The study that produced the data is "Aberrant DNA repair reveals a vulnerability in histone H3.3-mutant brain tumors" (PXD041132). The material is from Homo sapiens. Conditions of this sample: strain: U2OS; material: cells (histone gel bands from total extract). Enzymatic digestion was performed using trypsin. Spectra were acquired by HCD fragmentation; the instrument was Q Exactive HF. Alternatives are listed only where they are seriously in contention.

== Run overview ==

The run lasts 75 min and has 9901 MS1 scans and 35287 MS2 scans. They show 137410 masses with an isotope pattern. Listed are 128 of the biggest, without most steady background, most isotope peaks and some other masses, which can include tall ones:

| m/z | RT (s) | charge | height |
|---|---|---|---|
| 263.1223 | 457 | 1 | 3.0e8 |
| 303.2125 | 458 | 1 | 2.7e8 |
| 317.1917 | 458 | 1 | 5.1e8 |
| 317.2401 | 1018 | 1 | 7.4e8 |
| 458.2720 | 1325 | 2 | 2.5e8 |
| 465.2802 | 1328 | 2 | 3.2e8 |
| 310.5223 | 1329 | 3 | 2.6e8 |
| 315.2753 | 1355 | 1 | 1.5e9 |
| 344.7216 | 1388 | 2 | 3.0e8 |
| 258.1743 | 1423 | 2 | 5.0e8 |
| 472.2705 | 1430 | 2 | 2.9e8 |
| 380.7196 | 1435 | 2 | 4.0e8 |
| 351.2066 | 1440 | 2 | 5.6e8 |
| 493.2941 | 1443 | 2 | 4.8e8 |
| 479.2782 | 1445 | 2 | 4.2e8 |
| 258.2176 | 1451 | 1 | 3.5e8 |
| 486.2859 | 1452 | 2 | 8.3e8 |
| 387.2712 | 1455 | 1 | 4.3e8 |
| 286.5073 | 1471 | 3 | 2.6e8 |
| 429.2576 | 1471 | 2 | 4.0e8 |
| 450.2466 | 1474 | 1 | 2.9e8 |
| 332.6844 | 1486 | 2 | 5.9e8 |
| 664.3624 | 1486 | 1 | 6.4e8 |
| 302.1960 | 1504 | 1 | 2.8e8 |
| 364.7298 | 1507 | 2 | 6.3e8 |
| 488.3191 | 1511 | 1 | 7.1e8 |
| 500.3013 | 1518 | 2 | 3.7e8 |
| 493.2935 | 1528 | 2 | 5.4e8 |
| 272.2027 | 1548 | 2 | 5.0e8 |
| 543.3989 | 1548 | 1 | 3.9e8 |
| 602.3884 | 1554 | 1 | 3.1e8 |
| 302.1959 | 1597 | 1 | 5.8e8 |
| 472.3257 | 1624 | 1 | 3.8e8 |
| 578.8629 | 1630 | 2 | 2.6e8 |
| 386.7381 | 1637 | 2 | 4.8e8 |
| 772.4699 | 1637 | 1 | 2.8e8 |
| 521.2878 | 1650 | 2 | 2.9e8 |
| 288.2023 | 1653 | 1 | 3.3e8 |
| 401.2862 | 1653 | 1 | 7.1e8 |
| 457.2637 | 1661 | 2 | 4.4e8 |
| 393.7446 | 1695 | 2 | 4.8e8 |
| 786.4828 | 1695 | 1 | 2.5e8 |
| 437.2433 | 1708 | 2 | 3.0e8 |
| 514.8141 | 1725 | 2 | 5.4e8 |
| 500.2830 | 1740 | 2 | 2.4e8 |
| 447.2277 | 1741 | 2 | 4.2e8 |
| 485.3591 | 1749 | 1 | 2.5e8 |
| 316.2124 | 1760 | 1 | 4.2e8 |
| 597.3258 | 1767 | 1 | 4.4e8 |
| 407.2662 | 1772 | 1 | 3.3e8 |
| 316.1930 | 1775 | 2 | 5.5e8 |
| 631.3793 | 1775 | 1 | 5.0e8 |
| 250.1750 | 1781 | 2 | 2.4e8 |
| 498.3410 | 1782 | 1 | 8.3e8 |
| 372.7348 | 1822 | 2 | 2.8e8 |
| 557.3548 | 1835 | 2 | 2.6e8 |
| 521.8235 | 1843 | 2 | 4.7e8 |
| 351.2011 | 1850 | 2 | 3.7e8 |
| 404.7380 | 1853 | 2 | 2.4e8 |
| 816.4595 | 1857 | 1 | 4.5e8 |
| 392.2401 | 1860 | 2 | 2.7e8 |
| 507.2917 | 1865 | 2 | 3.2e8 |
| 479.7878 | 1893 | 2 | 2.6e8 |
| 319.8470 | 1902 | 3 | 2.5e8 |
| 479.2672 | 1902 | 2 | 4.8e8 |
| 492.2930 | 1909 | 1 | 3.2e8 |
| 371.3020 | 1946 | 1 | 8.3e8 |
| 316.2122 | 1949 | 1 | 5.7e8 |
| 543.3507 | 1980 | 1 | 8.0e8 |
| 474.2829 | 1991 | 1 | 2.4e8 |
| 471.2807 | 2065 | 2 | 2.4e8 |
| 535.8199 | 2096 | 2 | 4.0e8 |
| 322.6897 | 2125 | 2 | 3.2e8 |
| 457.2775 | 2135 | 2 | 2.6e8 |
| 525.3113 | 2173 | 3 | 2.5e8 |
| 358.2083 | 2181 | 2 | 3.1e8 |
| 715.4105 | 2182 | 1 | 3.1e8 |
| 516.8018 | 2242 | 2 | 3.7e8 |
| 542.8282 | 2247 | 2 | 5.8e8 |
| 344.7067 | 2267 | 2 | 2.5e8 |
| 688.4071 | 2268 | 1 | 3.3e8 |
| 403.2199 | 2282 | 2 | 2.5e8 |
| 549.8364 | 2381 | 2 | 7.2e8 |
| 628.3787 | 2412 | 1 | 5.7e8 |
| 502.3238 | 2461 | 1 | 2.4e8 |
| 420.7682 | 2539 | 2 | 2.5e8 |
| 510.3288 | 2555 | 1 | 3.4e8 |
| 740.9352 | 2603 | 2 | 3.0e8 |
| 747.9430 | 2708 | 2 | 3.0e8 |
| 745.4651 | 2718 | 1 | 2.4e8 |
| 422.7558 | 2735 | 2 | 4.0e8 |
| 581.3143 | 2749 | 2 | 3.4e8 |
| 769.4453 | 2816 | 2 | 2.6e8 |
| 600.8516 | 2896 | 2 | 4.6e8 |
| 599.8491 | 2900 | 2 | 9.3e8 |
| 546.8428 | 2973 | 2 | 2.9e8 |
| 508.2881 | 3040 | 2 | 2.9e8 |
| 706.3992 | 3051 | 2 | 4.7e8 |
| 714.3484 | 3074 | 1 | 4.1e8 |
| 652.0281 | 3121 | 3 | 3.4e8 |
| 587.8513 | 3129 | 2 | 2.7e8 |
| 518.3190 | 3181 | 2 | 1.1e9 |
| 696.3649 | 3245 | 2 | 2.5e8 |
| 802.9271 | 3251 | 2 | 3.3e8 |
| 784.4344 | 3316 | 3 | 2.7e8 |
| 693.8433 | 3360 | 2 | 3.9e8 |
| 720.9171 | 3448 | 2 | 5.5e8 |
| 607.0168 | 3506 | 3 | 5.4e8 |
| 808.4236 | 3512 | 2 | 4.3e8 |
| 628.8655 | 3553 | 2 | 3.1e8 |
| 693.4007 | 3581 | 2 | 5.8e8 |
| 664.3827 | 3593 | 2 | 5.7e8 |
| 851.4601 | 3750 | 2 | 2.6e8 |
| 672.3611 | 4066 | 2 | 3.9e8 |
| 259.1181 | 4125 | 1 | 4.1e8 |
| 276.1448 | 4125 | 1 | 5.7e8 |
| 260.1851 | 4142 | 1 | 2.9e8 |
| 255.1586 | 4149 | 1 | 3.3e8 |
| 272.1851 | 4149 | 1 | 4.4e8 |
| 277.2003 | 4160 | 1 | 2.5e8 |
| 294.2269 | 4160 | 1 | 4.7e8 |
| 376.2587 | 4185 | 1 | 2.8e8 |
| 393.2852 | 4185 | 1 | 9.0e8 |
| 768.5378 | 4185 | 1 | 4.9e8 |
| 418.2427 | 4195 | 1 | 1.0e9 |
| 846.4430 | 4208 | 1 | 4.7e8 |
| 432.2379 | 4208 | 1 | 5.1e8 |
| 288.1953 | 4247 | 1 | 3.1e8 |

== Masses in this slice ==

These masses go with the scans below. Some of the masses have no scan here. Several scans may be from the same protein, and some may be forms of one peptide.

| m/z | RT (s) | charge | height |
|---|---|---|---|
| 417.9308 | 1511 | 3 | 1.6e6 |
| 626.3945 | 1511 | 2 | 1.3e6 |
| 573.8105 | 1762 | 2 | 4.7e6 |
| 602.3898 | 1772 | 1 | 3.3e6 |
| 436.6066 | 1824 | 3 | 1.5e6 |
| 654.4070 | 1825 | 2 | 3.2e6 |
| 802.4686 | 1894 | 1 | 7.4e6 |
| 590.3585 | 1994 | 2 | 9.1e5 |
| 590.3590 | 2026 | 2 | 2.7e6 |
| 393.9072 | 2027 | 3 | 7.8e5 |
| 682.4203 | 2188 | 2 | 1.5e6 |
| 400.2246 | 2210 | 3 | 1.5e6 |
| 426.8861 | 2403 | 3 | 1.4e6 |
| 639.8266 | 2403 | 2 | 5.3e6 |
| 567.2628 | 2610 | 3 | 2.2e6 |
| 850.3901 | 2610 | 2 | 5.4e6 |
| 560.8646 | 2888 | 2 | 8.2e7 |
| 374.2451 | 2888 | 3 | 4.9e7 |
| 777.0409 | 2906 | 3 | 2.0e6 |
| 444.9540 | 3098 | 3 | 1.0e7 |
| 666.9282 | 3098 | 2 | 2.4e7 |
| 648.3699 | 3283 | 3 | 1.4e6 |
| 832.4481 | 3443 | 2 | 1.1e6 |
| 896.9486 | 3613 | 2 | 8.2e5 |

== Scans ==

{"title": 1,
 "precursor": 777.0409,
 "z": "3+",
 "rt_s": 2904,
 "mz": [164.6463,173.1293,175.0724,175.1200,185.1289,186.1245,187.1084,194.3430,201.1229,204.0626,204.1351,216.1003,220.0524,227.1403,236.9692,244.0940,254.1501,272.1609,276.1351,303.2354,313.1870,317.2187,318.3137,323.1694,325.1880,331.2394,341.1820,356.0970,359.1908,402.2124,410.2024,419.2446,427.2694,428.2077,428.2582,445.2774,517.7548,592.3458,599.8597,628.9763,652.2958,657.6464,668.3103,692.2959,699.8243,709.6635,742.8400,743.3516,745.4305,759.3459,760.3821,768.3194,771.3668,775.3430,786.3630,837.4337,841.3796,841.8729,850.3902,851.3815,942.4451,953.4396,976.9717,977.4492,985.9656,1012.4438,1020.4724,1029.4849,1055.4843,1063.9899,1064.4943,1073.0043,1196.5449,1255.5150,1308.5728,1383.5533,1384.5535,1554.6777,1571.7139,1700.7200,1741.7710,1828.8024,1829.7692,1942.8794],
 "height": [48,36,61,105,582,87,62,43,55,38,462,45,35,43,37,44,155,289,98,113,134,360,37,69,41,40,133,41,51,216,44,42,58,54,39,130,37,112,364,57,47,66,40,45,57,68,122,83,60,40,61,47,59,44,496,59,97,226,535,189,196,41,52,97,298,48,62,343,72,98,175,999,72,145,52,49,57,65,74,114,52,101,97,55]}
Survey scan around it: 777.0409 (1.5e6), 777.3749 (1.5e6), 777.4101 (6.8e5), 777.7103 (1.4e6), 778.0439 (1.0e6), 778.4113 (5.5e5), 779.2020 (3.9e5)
Fragment annotation:
y2 +GK	204.14
y3 +I	317.22
y4 +Q	445.28
y5 +F	592.35
y7 +NM	837.43
y13^2	742.84
y14 +S	1571.71
y14^2	786.36
y15^2 +Q	850.39
y16^2 +K[Propionyl]	942.45
y17^2 +S	985.97
y18^2 +S	1029.48
y19^2 +S	1073.00
b2 +AL	185.13
b3 +S	272.16
b4 +S	359.19
y2-18	186.12
y2-17	187.11
y4-18	427.27
y14-17	1554.68
y15-18^2	841.38
y15-17^2	841.87
y17-18^2	976.97
y17-17^2	977.45
y18-18^2	1020.47
y19-18^2	1063.99
y19-17^2	1064.49
b3-18	254.15
b4-18	341.18
prec-17^3	771.37
int LS-28	173.13
int SS	175.07
int LS	201.12
int QS	216.10
int FQ	276.14
int K[Propionyl]Q	313.19
Peptide call: ALSSSK[Propionyl]QSSSSRDDNMFQIGK (90%)
Source protein: Activated RNA polymerase II transcriptional coactivator p15 (SUB1, P53999)

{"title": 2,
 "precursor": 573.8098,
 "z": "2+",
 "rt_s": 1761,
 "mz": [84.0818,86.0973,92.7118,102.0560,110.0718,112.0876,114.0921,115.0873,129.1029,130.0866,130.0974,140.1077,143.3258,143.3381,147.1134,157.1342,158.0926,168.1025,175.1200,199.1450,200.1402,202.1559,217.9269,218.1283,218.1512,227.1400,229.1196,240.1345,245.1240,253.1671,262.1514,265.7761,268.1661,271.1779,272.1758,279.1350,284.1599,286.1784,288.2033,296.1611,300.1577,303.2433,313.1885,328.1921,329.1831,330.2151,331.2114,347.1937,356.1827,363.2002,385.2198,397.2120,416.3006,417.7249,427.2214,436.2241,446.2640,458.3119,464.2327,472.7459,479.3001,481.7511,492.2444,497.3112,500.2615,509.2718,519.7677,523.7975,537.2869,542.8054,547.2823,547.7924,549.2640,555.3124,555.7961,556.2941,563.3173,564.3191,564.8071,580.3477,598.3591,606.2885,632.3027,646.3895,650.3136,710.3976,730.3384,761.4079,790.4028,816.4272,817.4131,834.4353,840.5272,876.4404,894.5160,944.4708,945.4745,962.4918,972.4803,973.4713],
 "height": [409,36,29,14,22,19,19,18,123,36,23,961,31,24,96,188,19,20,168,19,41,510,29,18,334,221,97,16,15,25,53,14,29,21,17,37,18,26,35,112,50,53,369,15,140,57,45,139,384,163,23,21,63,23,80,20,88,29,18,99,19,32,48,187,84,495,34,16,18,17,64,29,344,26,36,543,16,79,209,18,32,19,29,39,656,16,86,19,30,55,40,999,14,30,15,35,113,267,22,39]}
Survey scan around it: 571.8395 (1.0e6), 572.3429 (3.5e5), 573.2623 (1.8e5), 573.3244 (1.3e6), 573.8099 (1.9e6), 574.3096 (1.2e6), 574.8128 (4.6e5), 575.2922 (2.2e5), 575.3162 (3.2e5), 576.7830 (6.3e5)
Fragment annotation:
y1 +R	175.12
y2 +S	262.15
y3 +T	363.20
y4 +E	492.24
y5 +G	549.26
y6 +T	650.31
y7 +K[Propionyl]	834.44
y7^2	417.72
y8 +Q	962.49
y8^2	481.75
b2 +K[Propionyl]Q	313.19
b3 +K[Propionyl]	497.31
b4 +T	598.36
b5^2 +G	328.19
y1-17	158.09
y2-17	245.12
y6-18	632.30
y7-18	816.43
y7-17	817.41
y8-17	945.47
y8-18^2	472.75
b2-17	296.16
b3-18	479.30
b4-18	580.35
a1	157.13
prec-18^2	564.81
int K[Propionyl]T-18	268.17
int K[Propionyl]T	286.18
Imm-E	102.06
Imm-R-17	112.09
Peptide call: K[Propionyl]QK[Propionyl]TGETSR (90%)
Source protein: Activated RNA polymerase II transcriptional coactivator p15 (SUB1, P53999)

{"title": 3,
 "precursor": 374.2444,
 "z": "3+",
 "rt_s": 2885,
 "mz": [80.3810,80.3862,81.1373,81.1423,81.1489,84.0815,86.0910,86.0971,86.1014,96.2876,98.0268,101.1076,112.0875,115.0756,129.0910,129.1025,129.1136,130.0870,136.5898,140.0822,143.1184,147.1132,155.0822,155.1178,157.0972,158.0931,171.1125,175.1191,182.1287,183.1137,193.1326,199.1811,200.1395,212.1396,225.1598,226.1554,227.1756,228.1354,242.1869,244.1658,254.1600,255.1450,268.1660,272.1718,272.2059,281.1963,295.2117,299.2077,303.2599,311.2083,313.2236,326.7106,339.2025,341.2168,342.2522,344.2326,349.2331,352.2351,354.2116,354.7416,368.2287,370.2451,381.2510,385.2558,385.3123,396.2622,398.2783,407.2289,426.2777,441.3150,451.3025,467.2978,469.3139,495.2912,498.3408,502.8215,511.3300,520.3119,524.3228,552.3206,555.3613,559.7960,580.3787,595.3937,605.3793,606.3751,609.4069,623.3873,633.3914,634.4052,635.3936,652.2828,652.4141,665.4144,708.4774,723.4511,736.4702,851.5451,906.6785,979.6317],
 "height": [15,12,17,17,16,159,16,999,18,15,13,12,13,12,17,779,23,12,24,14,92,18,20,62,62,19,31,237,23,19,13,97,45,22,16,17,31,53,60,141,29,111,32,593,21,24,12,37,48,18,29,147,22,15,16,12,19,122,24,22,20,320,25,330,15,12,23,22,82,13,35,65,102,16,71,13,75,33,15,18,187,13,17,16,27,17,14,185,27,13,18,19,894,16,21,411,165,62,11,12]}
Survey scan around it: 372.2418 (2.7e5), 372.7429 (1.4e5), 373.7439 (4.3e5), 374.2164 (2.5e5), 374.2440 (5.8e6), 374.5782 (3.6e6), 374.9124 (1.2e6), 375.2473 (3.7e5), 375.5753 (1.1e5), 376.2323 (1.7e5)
Fragment annotation:
y1 +R	175.12
y2 +P	272.17
y2^2	136.59
y3 +I	385.26
y3^2	193.13
y4 +I	498.34
y5 +G	555.36
y6 +P	652.41
y6^2	326.71
y7 +A	723.45
y8 +K	851.55
y8^2	426.28
y10^2 +GL	511.33
b2 +VG	157.10
b4 +LK	398.28
b5 +A	469.31
b7 +PG	623.39
b8 +I	736.47
y1-17	158.09
y2-18	254.16
y2-17	255.15
y3-17	368.23
y6-17	635.39
y10-17^2	502.82
b4-17	381.25
b5-18	451.30
b5-18^2	226.16
b7-18	605.38
a2	129.10
a3	242.19
a5	441.32
a7	595.39
a8	708.48
int GL-28	143.12
int PG	155.08
int GL	171.11
int II-28	199.18
int KA	200.14
int II	227.18
int PGI	268.17
int GLK	299.21
int LKA	313.22
int APGI	339.20
int KAPG	354.21
int GLKA	370.25
Imm-K-17	84.08
Imm-L/I	86.10
Imm-K	101.11
Imm-R-17	112.09
Imm-R	129.11
Peptide call: VGLKAPGIIPR (99%)
Source protein: ATP synthase F(1) complex subunit alpha, mitochondrial (ATP5F1A, P25705)

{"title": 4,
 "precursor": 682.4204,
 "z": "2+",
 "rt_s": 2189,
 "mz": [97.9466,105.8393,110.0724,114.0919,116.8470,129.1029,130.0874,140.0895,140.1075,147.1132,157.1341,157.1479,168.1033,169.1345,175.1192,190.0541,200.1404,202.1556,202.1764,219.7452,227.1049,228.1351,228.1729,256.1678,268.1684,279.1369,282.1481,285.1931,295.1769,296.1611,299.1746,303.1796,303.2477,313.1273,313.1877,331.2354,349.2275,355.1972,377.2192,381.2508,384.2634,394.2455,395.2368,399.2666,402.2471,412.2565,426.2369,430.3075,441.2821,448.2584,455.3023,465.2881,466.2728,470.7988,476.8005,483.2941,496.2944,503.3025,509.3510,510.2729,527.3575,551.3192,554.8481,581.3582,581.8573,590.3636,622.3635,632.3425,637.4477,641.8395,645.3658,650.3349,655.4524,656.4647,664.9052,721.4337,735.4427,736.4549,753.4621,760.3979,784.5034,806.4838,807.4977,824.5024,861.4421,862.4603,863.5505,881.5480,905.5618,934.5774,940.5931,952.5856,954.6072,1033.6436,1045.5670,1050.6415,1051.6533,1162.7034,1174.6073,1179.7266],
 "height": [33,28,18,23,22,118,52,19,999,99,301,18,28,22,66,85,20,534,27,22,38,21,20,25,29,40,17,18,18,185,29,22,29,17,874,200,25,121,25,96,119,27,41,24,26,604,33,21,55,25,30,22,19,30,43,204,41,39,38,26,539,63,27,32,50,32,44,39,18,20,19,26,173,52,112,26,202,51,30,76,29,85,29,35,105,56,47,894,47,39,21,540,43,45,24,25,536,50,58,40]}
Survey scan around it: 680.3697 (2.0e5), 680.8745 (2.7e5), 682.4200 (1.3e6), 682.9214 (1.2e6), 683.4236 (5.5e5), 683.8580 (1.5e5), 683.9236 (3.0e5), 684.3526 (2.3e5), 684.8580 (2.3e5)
Fragment annotation:
y1 +K	147.11
y2 +K[Propionyl]	331.24
y3 +V	430.31
y4 +P	527.36
y5 +K	655.45
y7 +PE	881.55
y7^2	441.28
y8 +A	952.59
y8^2	476.80
y9 +V	1051.65
y10^2 +Q	590.36
b2 +K[Propionyl]Q	313.19
b3 +V	412.26
b4 +A	483.29
b6^2 +PE	355.20
y1-18	129.10
y1-17	130.09
y8-18	934.58
y9-18	1033.64
y10-18^2	581.36
b2-18	295.18
b2-17	296.16
b3-18	394.25
b4-18	465.29
b4-17	466.27
a1	157.13
a2	285.19
a3	384.26
a4	455.30
int QV-28	200.14
int PE	227.10
int QV	228.14
int VAP	268.17
int QVA	299.17
int PVK[Propionyl]	381.25
int APEK	426.24
int PEKPV	551.32
int PEKPVK[Propionyl]	735.44
Peptide call: K[Propionyl]QVAPEKPVK[Propionyl]K (90%)
Source protein: Activated RNA polymerase II transcriptional coactivator p15 (SUB1, P53999)

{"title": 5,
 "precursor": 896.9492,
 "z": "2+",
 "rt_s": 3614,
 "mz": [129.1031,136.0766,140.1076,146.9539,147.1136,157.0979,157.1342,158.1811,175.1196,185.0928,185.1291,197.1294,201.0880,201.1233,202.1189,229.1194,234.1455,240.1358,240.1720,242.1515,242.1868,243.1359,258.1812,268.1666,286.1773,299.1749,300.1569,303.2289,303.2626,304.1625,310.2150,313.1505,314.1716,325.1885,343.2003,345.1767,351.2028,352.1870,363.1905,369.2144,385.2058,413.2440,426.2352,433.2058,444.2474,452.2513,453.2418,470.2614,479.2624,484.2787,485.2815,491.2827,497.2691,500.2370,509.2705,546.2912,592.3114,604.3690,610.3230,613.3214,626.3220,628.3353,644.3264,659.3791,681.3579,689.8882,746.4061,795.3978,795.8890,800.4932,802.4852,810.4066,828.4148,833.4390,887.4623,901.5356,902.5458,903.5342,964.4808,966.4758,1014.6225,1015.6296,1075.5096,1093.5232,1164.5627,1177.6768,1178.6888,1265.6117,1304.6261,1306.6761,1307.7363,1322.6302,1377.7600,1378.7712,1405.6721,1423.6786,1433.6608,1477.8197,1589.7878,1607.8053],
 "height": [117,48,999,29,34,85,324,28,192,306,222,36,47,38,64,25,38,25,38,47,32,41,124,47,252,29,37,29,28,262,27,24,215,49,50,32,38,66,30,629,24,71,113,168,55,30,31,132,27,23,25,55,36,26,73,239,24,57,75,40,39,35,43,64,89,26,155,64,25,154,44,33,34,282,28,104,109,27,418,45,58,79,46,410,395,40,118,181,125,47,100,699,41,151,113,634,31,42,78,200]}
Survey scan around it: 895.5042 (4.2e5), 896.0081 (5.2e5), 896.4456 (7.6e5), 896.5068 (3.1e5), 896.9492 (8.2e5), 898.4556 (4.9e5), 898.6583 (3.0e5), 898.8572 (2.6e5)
Fragment annotation:
y1 +R	175.12
y2 +E	304.16
y3 +E	433.21
y4 +L	546.29
y5 +I	659.38
y6 +S	746.41
y7 +S	833.44
y8 +M	964.48
y9 +E	1093.52
y10 +A	1164.56
y11 +T	1265.61
y12 +G	1322.63
y13 +T	1423.68
b2 +LQ	242.15
y9-18	1075.51
y12-18	1304.63
y13-18	1405.67
Peptide call: LQKTGTAEMSSILEER (90%)
Source protein: ATP synthase F(1) complex subunit alpha, mitochondrial (ATP5F1A, P25705)

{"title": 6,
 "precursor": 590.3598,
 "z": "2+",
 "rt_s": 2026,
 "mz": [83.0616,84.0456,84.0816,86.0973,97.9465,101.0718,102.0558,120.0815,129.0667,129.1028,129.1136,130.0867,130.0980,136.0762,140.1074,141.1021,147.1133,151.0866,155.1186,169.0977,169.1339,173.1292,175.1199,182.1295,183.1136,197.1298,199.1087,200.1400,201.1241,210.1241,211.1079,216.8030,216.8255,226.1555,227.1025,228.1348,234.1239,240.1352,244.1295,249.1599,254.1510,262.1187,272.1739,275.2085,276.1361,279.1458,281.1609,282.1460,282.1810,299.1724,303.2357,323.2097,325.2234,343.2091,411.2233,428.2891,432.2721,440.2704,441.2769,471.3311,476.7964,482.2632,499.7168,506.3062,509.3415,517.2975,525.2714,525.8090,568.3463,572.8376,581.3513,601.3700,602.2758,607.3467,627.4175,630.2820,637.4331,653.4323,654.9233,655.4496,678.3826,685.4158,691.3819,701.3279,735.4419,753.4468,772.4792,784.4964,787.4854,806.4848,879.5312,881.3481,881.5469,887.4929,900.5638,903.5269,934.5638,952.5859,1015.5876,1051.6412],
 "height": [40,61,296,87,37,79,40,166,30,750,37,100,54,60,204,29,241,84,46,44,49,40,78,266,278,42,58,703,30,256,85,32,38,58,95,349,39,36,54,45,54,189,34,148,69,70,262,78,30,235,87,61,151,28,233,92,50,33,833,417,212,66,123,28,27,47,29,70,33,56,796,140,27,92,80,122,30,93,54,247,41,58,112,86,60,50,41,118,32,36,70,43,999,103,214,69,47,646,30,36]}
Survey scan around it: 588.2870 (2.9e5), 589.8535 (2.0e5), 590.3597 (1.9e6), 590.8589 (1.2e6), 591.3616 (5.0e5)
Against scan 4, this peptide measures about 184.12 Da lighter. The peaks in common include that scan's y1, y5, y7, y7^2, y8 and y8^2. Shifted by that mass: that scan's b3 to 228.13 (b2 here), b4 to 299.17 (b3 here).
Fragment annotation:
y1 +K	147.11
y2 +K	275.21
y4 +PV	471.33
y5 +K[Propionyl]	655.45
y6 +E	784.50
y7 +P	881.55
y7^2	441.28
y8 +A	952.59
y8^2	476.80
b2 +QV	228.13
b3 +A	299.17
b5 +PE	525.27
y1-18	129.10
y1-17	130.09
y7-18^2	432.27
b2-18	210.12
b2-17	211.11
b3-18	281.16
b3-17	282.15
b6-18	691.38
b8-18	887.49
b9-18	1015.59
a1	101.07
a2	200.14
prec-18^2	581.35
int AP-28	141.10
int AP	169.10
int PV-28	169.13
int PV	197.13
int PE-28	199.11
int PE	227.10
int K[Propionyl]P	282.18
int PVK	325.22
int PEK[Propionyl]	411.22
int APEK[Propionyl]	482.26
int PEK[Propionyl]PV	607.35
int PEK[Propionyl]PVK	735.44
Imm-E-18	84.05
Imm-K-17	84.08
Imm-E	102.06
Peptide call: QVAPEK[Propionyl]PVKK (90%)
Source protein: Activated RNA polymerase II transcriptional coactivator p15 (SUB1, P53999)

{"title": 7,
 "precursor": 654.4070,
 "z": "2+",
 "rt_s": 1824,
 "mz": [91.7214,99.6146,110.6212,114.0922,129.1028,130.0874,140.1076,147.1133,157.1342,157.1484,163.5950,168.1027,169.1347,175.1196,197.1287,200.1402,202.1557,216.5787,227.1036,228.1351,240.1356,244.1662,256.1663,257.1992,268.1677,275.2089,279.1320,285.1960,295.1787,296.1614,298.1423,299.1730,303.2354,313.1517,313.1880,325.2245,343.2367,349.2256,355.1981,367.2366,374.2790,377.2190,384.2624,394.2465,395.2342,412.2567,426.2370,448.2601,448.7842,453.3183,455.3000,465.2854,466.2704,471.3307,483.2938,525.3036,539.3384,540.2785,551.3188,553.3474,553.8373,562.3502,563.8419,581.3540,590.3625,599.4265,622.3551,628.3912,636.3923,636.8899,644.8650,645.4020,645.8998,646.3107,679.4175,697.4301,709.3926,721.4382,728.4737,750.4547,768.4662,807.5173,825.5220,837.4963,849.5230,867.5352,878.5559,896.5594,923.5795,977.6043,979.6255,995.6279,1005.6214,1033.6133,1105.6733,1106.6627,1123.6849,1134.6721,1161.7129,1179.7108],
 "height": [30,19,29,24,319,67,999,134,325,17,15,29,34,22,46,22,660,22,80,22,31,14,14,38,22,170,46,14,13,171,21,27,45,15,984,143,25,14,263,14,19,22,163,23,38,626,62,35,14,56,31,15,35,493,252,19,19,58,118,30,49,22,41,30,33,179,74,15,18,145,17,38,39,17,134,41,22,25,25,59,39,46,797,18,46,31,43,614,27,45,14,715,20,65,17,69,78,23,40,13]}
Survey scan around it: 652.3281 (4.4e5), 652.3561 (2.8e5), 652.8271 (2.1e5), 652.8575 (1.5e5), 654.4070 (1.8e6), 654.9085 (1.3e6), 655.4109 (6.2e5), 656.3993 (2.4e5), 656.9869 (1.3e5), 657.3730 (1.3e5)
Compared with scan 4, the neutral mass is about 56.03 Da lighter. Recurring here: that scan's b2, b3, b4, b6^2 and y1. Shifted by that mass: that scan's y2 to 275.21, y3 to 374.28, y4 to 471.33, y5 to 599.43, y7 to 825.52.
Fragment annotation:
y1 +K	147.11
y2 +K	275.21
y3 +V	374.28
y4 +P	471.33
y5 +K	599.43
y6 +E	728.47
y7 +P	825.52
y8 +A	896.56
y8^2	448.78
y9 +V	995.63
y10 +Q	1123.68
y10^2	562.35
b2 +K[Propionyl]Q	313.19
b3 +V	412.26
b4 +A	483.29
b6 +PE	709.39
b6^2	355.20
b9 +KPV	1033.61
b10 +K	1161.71
b10^2	581.35
y1-18	129.10
y1-17	130.09
y2-18	257.20
y4-18	453.32
y7-18	807.52
y8-18	878.56
y10-18	1105.67
y10-17	1106.66
y10-18^2	553.35
y10-17^2	553.84
b2-18	295.18
b2-17	296.16
b3-18	394.25
b3-17	395.23
b4-18	465.29
b4-17	466.27
a1	157.13
a2	285.20
a3	384.26
a4	455.30
prec-18^2	645.40
prec-17^2	645.90
int PV-28	169.13
int PV	197.13
int QV-28	200.14
int PE	227.10
int QV	228.14
int VAP	268.17
int APE	298.14
int QVA	299.17
int KPV	325.22
int APEK	426.24
int PEKPV	551.32
int PEKPVK	679.42
Peptide call: K[Propionyl]QVAPEKPVKK (90%)
Source protein: Activated RNA polymerase II transcriptional coactivator p15 (SUB1, P53999)

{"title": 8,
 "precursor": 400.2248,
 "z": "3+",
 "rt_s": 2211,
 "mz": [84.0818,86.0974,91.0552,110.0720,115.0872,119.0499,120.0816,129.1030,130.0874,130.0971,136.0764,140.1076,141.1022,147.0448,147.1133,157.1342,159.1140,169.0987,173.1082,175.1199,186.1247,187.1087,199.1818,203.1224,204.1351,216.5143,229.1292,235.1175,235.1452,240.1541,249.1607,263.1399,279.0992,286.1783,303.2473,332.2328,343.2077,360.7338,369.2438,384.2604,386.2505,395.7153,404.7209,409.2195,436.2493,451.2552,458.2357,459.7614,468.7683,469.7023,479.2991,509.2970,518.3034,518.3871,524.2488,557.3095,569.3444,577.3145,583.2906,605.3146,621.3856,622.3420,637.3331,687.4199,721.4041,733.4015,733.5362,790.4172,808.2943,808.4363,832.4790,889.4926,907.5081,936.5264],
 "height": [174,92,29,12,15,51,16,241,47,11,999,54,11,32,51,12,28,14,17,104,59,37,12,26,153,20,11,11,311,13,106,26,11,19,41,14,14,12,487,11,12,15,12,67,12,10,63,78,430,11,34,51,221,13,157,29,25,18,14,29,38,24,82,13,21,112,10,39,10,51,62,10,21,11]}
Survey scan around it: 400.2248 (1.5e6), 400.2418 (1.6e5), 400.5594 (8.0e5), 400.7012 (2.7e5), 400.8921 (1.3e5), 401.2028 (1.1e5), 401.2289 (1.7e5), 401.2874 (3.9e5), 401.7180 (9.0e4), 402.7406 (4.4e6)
Fragment annotation:
y1 +K	147.11
y2 +G	204.14
y3 +K	332.23
y4 +F	479.30
y4^2	240.15
y8	936.53
y8^2	468.77
y9^2 +V	518.30
b2 +YV	263.14
y1-18	129.10
y1-17	130.09
y2-18	186.12
y2-17	187.11
y6-17	733.40
y8-18^2	459.76
y9-18^2	509.30
a2	235.15
int VSV	286.18
int SVR	343.21
int SVRD	458.24
Imm-K-17	84.08
Imm-F	120.08
Imm-Y	136.08
Peptide call: YVSVRDFKGK (99%)
Source protein: Activated RNA polymerase II transcriptional coactivator p15 (SUB1, P53999)

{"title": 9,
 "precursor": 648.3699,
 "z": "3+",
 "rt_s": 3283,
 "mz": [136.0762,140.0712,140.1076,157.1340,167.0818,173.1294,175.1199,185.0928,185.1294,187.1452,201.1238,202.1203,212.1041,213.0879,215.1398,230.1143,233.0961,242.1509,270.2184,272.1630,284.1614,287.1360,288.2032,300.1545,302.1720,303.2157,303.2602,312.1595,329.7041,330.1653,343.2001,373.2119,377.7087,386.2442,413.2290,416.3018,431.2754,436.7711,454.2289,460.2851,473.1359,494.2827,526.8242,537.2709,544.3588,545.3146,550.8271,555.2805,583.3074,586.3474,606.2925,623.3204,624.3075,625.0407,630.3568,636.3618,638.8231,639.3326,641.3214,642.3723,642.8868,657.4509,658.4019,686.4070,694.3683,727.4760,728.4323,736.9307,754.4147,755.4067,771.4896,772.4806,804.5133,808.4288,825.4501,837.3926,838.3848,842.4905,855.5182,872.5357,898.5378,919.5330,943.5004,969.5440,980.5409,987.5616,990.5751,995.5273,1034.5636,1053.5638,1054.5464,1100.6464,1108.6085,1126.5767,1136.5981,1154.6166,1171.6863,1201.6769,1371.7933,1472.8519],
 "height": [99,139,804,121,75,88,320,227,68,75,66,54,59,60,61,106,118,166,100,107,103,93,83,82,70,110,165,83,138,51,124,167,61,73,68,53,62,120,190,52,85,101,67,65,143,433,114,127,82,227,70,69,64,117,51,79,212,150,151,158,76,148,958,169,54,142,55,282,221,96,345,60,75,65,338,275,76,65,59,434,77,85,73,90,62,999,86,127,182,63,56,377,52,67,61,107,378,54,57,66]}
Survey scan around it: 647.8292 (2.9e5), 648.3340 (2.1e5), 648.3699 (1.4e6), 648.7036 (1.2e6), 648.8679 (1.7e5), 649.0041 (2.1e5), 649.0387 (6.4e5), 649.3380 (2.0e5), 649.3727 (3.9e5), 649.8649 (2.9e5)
Fragment annotation:
y1 +R	175.12
y2 +K	303.22
y3 +Q	431.28
y4 +N	545.31
y5 +I	658.40
y5^2	329.70
y6 +I	771.49
y6^2	386.24
y7 +T	872.54
y7^2	436.77
y8 +D	987.56
y8^2	494.28
y9 +I	1100.65
y9^2	550.83
y10 +A	1171.69
y10^2	586.35
y11^2 +I	642.89
y12 +S	1371.79
y12^2	686.41
y13 +T	1472.85
y13^2	736.93
b2 +QT	230.11
b3 +G	287.14
y7-17	855.52
y8-18	969.54
b2-18	212.10
b2-17	213.09
b4-17	454.23
b5-17	555.28
b6-18	641.32
b7-18	754.41
b7-17	755.41
b7-18^2	377.71
b8-18	825.45
b8-18^2	413.23
b10-18	1053.56
b10-17	1054.55
b11-18	1154.62
a2	202.12
prec-18^3	642.37
int IA-28	157.13
int SI-28	173.13
int IA	185.13
int TI-28	187.15
int SI	201.12
int TI	215.14
int GK[Propionyl]	242.15
int SIA	272.16
int TSI-18	284.16
int AID	300.15
int TSI	302.17
int IDT	330.17
int TGK[Propionyl]	343.20
int K[Propionyl]TS	373.21
Peptide call: QTGK[Propionyl]TSIAIDTIINQKR (90%)
Source protein: ATP synthase F(1) complex subunit alpha, mitochondrial (ATP5F1A, P25705)

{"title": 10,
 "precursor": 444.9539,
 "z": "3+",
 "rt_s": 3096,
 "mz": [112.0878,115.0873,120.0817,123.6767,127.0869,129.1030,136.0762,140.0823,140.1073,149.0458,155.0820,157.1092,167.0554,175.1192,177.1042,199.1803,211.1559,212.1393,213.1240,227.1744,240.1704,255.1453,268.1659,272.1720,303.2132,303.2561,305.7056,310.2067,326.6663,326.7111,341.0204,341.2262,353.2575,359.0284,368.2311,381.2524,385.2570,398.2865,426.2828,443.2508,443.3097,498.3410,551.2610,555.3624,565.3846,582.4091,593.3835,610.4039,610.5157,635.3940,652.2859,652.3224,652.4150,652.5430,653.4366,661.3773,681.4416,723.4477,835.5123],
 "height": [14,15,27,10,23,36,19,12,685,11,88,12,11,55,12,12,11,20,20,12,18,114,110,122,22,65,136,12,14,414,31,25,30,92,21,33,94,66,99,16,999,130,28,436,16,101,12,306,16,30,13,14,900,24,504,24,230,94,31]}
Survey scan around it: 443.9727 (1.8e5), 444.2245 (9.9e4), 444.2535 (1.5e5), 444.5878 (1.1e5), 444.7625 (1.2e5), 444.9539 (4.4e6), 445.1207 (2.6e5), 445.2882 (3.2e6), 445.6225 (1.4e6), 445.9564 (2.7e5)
Against scan 3, this peptide measures about 212.13 Da heavier. Shared peaks include scan 3's y1, y2, y3, y4, y5, y6, y6^2 and y7. Moved by the same mass: that scan's b4 to 610.40 (b5 here), b5 to 681.44 (b6 here), b7 to 835.51 (b8 here).
Fragment annotation:
y1 +R	175.12
y2 +P	272.17
y3 +I	385.26
y4 +I	498.34
y5 +G	555.36
y6 +P	652.42
y6^2	326.71
y7 +A	723.45
b4	426.28
b5 +K[Propionyl]	610.40
b5^2	305.71
b6 +A	681.44
b6^2	341.23
b8 +PG	835.51
y1-18	157.11
y2-17	255.15
y3-17	368.23
y6-17	635.39
b5-17	593.38
a4	398.29
a5	582.41
int PG-28	127.09
int PG	155.08
int II-28	199.18
int II	227.17
int PGI	268.17
int PGII	381.25
Imm-R-17	112.09
Peptide call: RVGLK[Propionyl]APGIIPR (90%)
Source protein: ATP synthase F(1) complex subunit alpha, mitochondrial (ATP5F1A, P25705)

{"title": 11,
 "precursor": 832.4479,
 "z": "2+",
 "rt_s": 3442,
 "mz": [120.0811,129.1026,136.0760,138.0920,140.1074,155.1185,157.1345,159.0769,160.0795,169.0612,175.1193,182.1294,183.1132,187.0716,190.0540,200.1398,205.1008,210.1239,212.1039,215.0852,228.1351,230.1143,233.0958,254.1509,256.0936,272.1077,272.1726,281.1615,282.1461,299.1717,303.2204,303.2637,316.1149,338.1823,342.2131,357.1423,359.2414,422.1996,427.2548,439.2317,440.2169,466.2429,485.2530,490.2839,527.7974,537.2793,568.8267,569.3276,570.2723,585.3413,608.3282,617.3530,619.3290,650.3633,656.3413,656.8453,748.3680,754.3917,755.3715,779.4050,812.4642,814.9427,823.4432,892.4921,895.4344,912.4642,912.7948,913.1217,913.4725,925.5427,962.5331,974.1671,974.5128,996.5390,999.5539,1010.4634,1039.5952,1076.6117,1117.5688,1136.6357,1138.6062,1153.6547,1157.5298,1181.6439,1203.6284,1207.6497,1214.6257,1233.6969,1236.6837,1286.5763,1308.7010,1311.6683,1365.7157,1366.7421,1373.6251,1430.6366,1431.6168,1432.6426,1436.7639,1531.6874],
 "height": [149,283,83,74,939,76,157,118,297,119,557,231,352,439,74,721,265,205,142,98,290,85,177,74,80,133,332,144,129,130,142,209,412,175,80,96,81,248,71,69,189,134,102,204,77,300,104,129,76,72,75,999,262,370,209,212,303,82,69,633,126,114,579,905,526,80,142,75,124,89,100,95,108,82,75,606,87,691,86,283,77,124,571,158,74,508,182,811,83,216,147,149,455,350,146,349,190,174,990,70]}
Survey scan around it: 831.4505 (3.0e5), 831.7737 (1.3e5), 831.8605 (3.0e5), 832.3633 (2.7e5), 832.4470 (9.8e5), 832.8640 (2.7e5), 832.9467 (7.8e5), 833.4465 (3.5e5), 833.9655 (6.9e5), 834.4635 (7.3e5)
Fragment annotation:
y1 +R	175.12
y2 +Y	338.18
y3 +Q	466.24
y4 +A	537.28
y5 +L	650.36
y6 +E	779.41
y7 +L	892.49
y8 +K[Propionyl]	1076.61
y9 +M	1207.65
y10 +T	1308.70
y11 +G	1365.72
y12 +A	1436.76
b2 +QV	228.14
b3 +A	299.17
b2-18	210.12
b3-18	281.16
b3-17	282.15
b5-18	439.23
b5-17	440.22
b6-18	570.27
b7-18	754.39
b7-17	755.37
a2	200.14
prec-18^2	823.44
int AGT-18	212.10
int AGT	230.11
int K[Propionyl]LE	427.25
Imm-Y	136.08
Peptide call: QVAGTMK[Propionyl]LELAQYR (90%)
Source protein: ATP synthase F(1) complex subunit alpha, mitochondrial (ATP5F1A, P25705)

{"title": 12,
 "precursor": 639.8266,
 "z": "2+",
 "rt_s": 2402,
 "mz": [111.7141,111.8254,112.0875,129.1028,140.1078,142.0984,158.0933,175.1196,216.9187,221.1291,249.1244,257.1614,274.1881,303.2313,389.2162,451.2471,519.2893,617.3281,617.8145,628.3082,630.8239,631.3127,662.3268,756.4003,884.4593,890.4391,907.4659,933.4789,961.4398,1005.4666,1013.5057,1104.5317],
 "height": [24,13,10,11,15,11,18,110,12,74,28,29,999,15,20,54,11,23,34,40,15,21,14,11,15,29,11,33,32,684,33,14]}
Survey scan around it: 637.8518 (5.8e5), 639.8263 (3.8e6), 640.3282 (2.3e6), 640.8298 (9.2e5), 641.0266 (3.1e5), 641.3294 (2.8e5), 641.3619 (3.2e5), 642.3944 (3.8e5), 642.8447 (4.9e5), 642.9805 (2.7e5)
Fragment annotation:
y1 +R	175.12
y2 +V	274.19
y3 +D	389.22
y5 +VE	617.33
y7^2 +QR	451.25
b2 +TF	249.12
b5 +EQR	662.33
b7 +VE	890.44
b8 +D	1005.47
b9 +V	1104.53
y1-17	158.09
y2-17	257.16
y6-17	756.40
y7-17	884.46
y8-17	1013.51
a2	221.13
prec-18^2	630.82
prec-17^2	631.31
Imm-R-17	112.09
Peptide call: TFEQRVEDVR (99%)
Source protein: Microtubule-associated protein 1 light chain 3 beta 2 (MAP1LC3B2, A6NCE7) (or a close relative)

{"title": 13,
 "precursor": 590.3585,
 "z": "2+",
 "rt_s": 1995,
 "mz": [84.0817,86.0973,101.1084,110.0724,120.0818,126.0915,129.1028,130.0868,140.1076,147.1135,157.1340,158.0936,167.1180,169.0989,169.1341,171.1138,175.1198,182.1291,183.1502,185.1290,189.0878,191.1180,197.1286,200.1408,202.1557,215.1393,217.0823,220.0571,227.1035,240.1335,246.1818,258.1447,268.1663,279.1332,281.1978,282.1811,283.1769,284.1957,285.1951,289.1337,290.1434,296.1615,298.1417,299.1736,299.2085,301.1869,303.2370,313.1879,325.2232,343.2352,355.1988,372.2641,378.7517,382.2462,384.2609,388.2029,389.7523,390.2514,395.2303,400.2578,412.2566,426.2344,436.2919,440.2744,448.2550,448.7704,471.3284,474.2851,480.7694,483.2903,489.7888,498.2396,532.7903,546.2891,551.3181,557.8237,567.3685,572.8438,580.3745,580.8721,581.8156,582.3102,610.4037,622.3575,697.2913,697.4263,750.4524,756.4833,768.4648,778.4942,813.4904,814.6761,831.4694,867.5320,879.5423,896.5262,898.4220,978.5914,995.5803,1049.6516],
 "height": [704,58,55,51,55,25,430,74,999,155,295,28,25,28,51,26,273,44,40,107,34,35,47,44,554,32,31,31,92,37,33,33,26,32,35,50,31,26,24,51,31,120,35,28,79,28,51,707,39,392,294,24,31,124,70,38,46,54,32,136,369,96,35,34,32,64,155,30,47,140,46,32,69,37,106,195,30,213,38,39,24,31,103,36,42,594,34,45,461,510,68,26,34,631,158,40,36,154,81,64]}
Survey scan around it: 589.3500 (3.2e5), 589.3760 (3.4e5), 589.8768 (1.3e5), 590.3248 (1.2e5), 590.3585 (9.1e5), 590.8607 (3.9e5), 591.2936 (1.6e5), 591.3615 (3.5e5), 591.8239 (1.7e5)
Relative to scan 7, the neutral mass is about 128.10 Da lighter. Recurring here: scan 7's b2, b3, b4, b6^2 and y1. Moved by the same mass: that scan's y3 to 246.18 (y2 here), y4 to 343.24 (y3 here), y5 to 471.33 (y4 here), y7 to 697.43 (y6 here), y8 to 768.46 (y7 here).
Fragment annotation:
y1 +K	147.11
y2 +V	246.18
y3 +P	343.24
y4 +K	471.33
y6 +PE	697.43
y7 +A	768.46
y8 +V	867.53
b2 +K[Propionyl]Q	313.19
b3 +V	412.26
b4 +A	483.29
b6^2 +PE	355.20
y1-18	129.10
y1-17	130.09
y3-18	325.22
y7-18	750.45
y9-17^2	489.79
b2-17	296.16
b3-17	395.23
a1	157.13
a2	285.20
a3	384.26
int VAP	268.17
int APE	298.14
int QVA	299.17
int APEK	426.23
int PEKPV	551.32
Imm-K-17	84.08
Imm-K	101.11
Peptide call: K[Propionyl]QVAPEKPVK (90%)
Source protein: Activated RNA polymerase II transcriptional coactivator p15 (SUB1, P53999)

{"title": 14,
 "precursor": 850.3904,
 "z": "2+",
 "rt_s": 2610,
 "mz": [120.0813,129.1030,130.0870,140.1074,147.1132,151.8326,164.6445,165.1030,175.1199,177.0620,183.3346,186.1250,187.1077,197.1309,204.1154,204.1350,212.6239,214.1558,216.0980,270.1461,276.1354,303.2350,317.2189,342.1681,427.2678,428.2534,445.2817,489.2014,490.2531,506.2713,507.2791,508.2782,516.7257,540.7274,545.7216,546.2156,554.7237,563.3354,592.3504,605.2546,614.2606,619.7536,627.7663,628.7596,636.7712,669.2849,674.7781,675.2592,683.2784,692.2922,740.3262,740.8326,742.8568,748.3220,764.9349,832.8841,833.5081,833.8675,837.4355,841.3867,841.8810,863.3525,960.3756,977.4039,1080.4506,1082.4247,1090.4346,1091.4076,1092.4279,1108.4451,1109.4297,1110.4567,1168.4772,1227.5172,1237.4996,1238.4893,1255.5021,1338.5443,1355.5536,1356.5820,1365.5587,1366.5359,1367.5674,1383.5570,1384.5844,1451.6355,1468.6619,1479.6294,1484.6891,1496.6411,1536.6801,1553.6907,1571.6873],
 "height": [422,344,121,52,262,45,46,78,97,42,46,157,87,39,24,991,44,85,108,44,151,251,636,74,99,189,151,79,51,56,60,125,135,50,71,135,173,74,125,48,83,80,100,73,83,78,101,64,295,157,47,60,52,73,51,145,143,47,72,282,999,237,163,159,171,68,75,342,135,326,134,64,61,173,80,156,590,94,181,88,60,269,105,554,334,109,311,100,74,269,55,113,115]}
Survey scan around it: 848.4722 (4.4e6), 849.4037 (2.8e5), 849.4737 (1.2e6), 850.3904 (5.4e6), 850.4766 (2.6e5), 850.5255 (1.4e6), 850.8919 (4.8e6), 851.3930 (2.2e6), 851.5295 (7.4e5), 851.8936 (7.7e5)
Relative to scan 1, this peptide measures about 629.33 Da lighter. The peaks in common include that scan's y2, y3, y4, y5, y7, y13^2 and y14.
Fragment annotation:
y1 +K	147.11
y2 +G	204.14
y3 +I	317.22
y4 +Q	445.28
y5 +F	592.35
y7 +NM	837.44
y13	1484.69
y13^2	742.86
y14 +S	1571.69
b2 +QS	216.10
b7	748.32
b8 +D	863.35
b9 +N	977.40
b9^2	489.20
b10 +M	1108.45
b10^2	554.72
b11 +F	1255.50
b12 +Q	1383.56
b12^2	692.29
b13 +I	1496.64
b14 +G	1553.69
y1-18	129.10
y1-17	130.09
y2-18	186.13
y2-17	187.11
y4-18	427.27
y4-17	428.25
b9-17	960.38
b10-18	1090.43
b10-17	1091.41
b10-18^2	545.72
b10-17^2	546.22
b11-18	1237.50
b11-17	1238.49
b12-18	1365.56
b12-17	1366.54
b12-18^2	683.28
b13-17	1479.63
b13-17^2	740.33
a11	1227.52
a13	1468.66
prec-18^2	841.39
prec-17^2	841.88
int FQ	276.14
Imm-F	120.08
b13-17^2 iso1	740.83
Peptide call: QSSSSRDDNMFQIGK (99%)
Source protein: Activated RNA polymerase II transcriptional coactivator p15 (SUB1, P53999)

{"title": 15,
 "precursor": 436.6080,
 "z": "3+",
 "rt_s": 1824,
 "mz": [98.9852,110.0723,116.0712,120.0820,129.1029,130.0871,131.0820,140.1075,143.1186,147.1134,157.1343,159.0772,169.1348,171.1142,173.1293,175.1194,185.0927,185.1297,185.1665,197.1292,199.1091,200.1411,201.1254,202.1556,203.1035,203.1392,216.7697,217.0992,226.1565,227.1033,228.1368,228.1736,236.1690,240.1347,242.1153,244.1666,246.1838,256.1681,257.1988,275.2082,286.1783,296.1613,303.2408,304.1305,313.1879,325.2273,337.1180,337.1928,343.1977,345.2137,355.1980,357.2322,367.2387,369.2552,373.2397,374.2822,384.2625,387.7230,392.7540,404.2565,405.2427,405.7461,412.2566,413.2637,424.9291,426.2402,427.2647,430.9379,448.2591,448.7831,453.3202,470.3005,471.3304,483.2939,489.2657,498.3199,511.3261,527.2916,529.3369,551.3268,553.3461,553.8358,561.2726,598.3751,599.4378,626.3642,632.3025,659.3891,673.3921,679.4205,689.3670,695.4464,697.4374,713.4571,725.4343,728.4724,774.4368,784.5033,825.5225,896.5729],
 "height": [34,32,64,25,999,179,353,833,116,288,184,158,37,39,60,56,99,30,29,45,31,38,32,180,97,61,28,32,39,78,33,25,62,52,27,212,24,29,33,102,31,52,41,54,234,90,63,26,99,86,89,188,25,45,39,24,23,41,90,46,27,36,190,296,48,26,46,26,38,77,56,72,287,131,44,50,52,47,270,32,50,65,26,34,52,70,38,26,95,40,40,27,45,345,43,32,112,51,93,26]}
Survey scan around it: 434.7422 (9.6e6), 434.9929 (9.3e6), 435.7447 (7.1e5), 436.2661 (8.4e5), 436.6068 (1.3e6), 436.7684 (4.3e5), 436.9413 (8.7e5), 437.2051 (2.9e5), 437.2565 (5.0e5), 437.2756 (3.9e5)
The same neutral mass as scan 7, in a different charge state and at about the same time. Shared peaks include that scan's b4, b6^2, y1, y2, y4, y6, y7 and y8^2.
Fragment annotation:
y1 +K	147.11
y2 +K	275.21
y4 +PV	471.33
y4^2	236.17
y6 +EK	728.47
y7 +P	825.52
y7^2	413.26
y8^2 +A	448.78
y9^2 +V	498.32
b2 +K[Propionyl]Q	313.19
b3 +V	412.26
b4 +A	483.29
b6^2 +PE	355.20
y1-18	129.10
y1-17	130.09
y2-18	257.20
y4-18	453.32
y7-18^2	404.26
y10-18^2	553.35
y10-17^2	553.84
b2-17	296.16
a1	157.13
a3	384.26
int KPV	325.23
int PEKPVK	679.42
Peptide call: K[Propionyl]QVAPEKPVKK (90%)
Source protein: Activated RNA polymerase II transcriptional coactivator p15 (SUB1, P53999)

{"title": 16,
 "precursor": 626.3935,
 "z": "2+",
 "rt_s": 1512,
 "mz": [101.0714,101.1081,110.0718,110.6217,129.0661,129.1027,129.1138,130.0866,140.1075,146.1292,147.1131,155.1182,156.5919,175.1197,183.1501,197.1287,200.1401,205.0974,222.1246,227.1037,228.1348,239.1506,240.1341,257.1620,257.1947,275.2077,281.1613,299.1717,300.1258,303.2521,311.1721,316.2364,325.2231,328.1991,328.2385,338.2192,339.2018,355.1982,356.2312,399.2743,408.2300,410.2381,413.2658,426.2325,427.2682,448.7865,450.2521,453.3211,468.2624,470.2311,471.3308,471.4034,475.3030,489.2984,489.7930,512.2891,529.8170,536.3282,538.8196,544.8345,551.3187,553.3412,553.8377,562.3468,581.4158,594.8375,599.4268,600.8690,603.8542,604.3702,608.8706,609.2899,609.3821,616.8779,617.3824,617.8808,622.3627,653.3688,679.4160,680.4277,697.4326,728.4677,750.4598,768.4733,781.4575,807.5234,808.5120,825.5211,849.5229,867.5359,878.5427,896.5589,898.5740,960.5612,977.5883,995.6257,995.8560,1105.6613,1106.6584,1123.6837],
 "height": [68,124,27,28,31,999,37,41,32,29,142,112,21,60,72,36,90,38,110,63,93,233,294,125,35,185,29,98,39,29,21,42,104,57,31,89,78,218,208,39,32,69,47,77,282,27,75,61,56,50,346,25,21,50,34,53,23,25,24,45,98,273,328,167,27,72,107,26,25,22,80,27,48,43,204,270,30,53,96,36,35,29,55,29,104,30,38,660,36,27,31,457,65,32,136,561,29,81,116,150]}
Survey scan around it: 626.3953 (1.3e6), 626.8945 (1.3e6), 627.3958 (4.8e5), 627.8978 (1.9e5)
Against scan 7, the neutral mass is about 56.03 Da lighter. Shared peaks include scan 7's y5, y6, y7, y8, y8^2, y9, y10 and y10^2. Moved by the same mass: scan 7's b2 to 257.16, b3 to 356.23, b4 to 427.27, b6 to 653.37, b9 to 977.59.
Fragment annotation:
y1 +K	147.11
y2 +K	275.21
y4 +PV	471.33
y5 +K	599.43
y6 +E	728.47
y7 +P	825.52
y7^2	413.27
y8 +A	896.56
y8^2	448.79
y9 +V	995.63
y10 +Q	1123.68
y10^2	562.35
b2 +KQ	257.16
b3 +V	356.23
b4 +A	427.27
b6 +PE	653.37
b7 +K	781.46
b9 +PV	977.59
b9^2	489.30
b10^2 +K	553.34
y1-18	129.10
y1-17	130.09
y4-18	453.32
y8-18	878.54
y10-17	1106.66
y10-17^2	553.84
b2-18	239.15
b2-17	240.13
b3-18	338.22
b3-17	339.20
b4-17	410.24
b9-17	960.56
b10-17^2	544.83
a1	101.11
a3	328.24
a4	399.27
prec-18^2	617.38
prec-17^2	617.88
int PV	197.13
int QV-28	200.14
int PE	227.10
int QV	228.13
int QVA	299.17
int KPV	325.22
int PEK	355.20
int APEK	426.23
int PEKPV	551.32
int PEKPVK	679.42
Imm-Q	101.07
Peptide call: KQVAPEKPVKK (99%)
Source protein: Activated RNA polymerase II transcriptional coactivator p15 (SUB1, P53999)

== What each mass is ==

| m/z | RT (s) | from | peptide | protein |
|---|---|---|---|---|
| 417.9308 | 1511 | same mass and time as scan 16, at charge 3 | KQVAPEKPVKK | SUB1 |
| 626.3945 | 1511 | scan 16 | KQVAPEKPVKK | SUB1 |
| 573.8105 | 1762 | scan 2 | K[Propionyl]QK[Propionyl]TGETSR | SUB1 |
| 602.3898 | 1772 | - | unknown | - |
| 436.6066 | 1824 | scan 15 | K[Propionyl]QVAPEKPVKK | SUB1 |
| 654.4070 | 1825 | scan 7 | K[Propionyl]QVAPEKPVKK | SUB1 |
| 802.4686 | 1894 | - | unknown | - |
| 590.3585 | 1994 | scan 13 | K[Propionyl]QVAPEKPVK | SUB1 |
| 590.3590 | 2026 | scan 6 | QVAPEK[Propionyl]PVKK | SUB1 |
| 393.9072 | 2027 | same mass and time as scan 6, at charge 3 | QVAPEK[Propionyl]PVKK | SUB1 |
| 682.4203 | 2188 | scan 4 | K[Propionyl]QVAPEKPVK[Propionyl]K | SUB1 |
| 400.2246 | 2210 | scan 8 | YVSVRDFKGK | SUB1 |
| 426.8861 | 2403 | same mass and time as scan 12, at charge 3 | TFEQRVEDVR | MAP1LC3B2 (or a close relative) |
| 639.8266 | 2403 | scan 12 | TFEQRVEDVR | MAP1LC3B2 (or a close relative) |
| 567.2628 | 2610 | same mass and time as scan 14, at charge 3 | QSSSSRDDNMFQIGK | SUB1 |
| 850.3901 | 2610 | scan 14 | QSSSSRDDNMFQIGK | SUB1 |
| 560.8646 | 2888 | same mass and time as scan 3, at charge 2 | VGLKAPGIIPR | ATP5F1A |
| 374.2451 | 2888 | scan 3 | VGLKAPGIIPR | ATP5F1A |
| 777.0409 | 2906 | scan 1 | ALSSSK[Propionyl]QSSSSRDDNMFQIGK | SUB1 |
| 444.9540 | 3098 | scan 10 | RVGLK[Propionyl]APGIIPR | ATP5F1A |
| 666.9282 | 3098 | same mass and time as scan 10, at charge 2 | RVGLK[Propionyl]APGIIPR | ATP5F1A |
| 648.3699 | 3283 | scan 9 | QTGK[Propionyl]TSIAIDTIINQKR | ATP5F1A |
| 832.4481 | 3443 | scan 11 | QVAGTMK[Propionyl]LELAQYR | ATP5F1A |
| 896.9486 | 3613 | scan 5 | LQKTGTAEMSSILEER | ATP5F1A |

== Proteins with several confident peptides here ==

- Scans 1, 2, 4, 6, 7, 8, 13, 14, 15 and 16: 7 peptides of Activated RNA polymerase II transcriptional coactivator p15 (SUB1, P53999). These scans cover residues 29-68 and 71-80 of its 127 residues.
- Scans 3, 5, 9, 10 and 11: 5 peptides of ATP synthase F(1) complex subunit alpha, mitochondrial (ATP5F1A, P25705). These scans cover residues 43-58, 171-182, 215-231 and 428-441 of its 553 residues.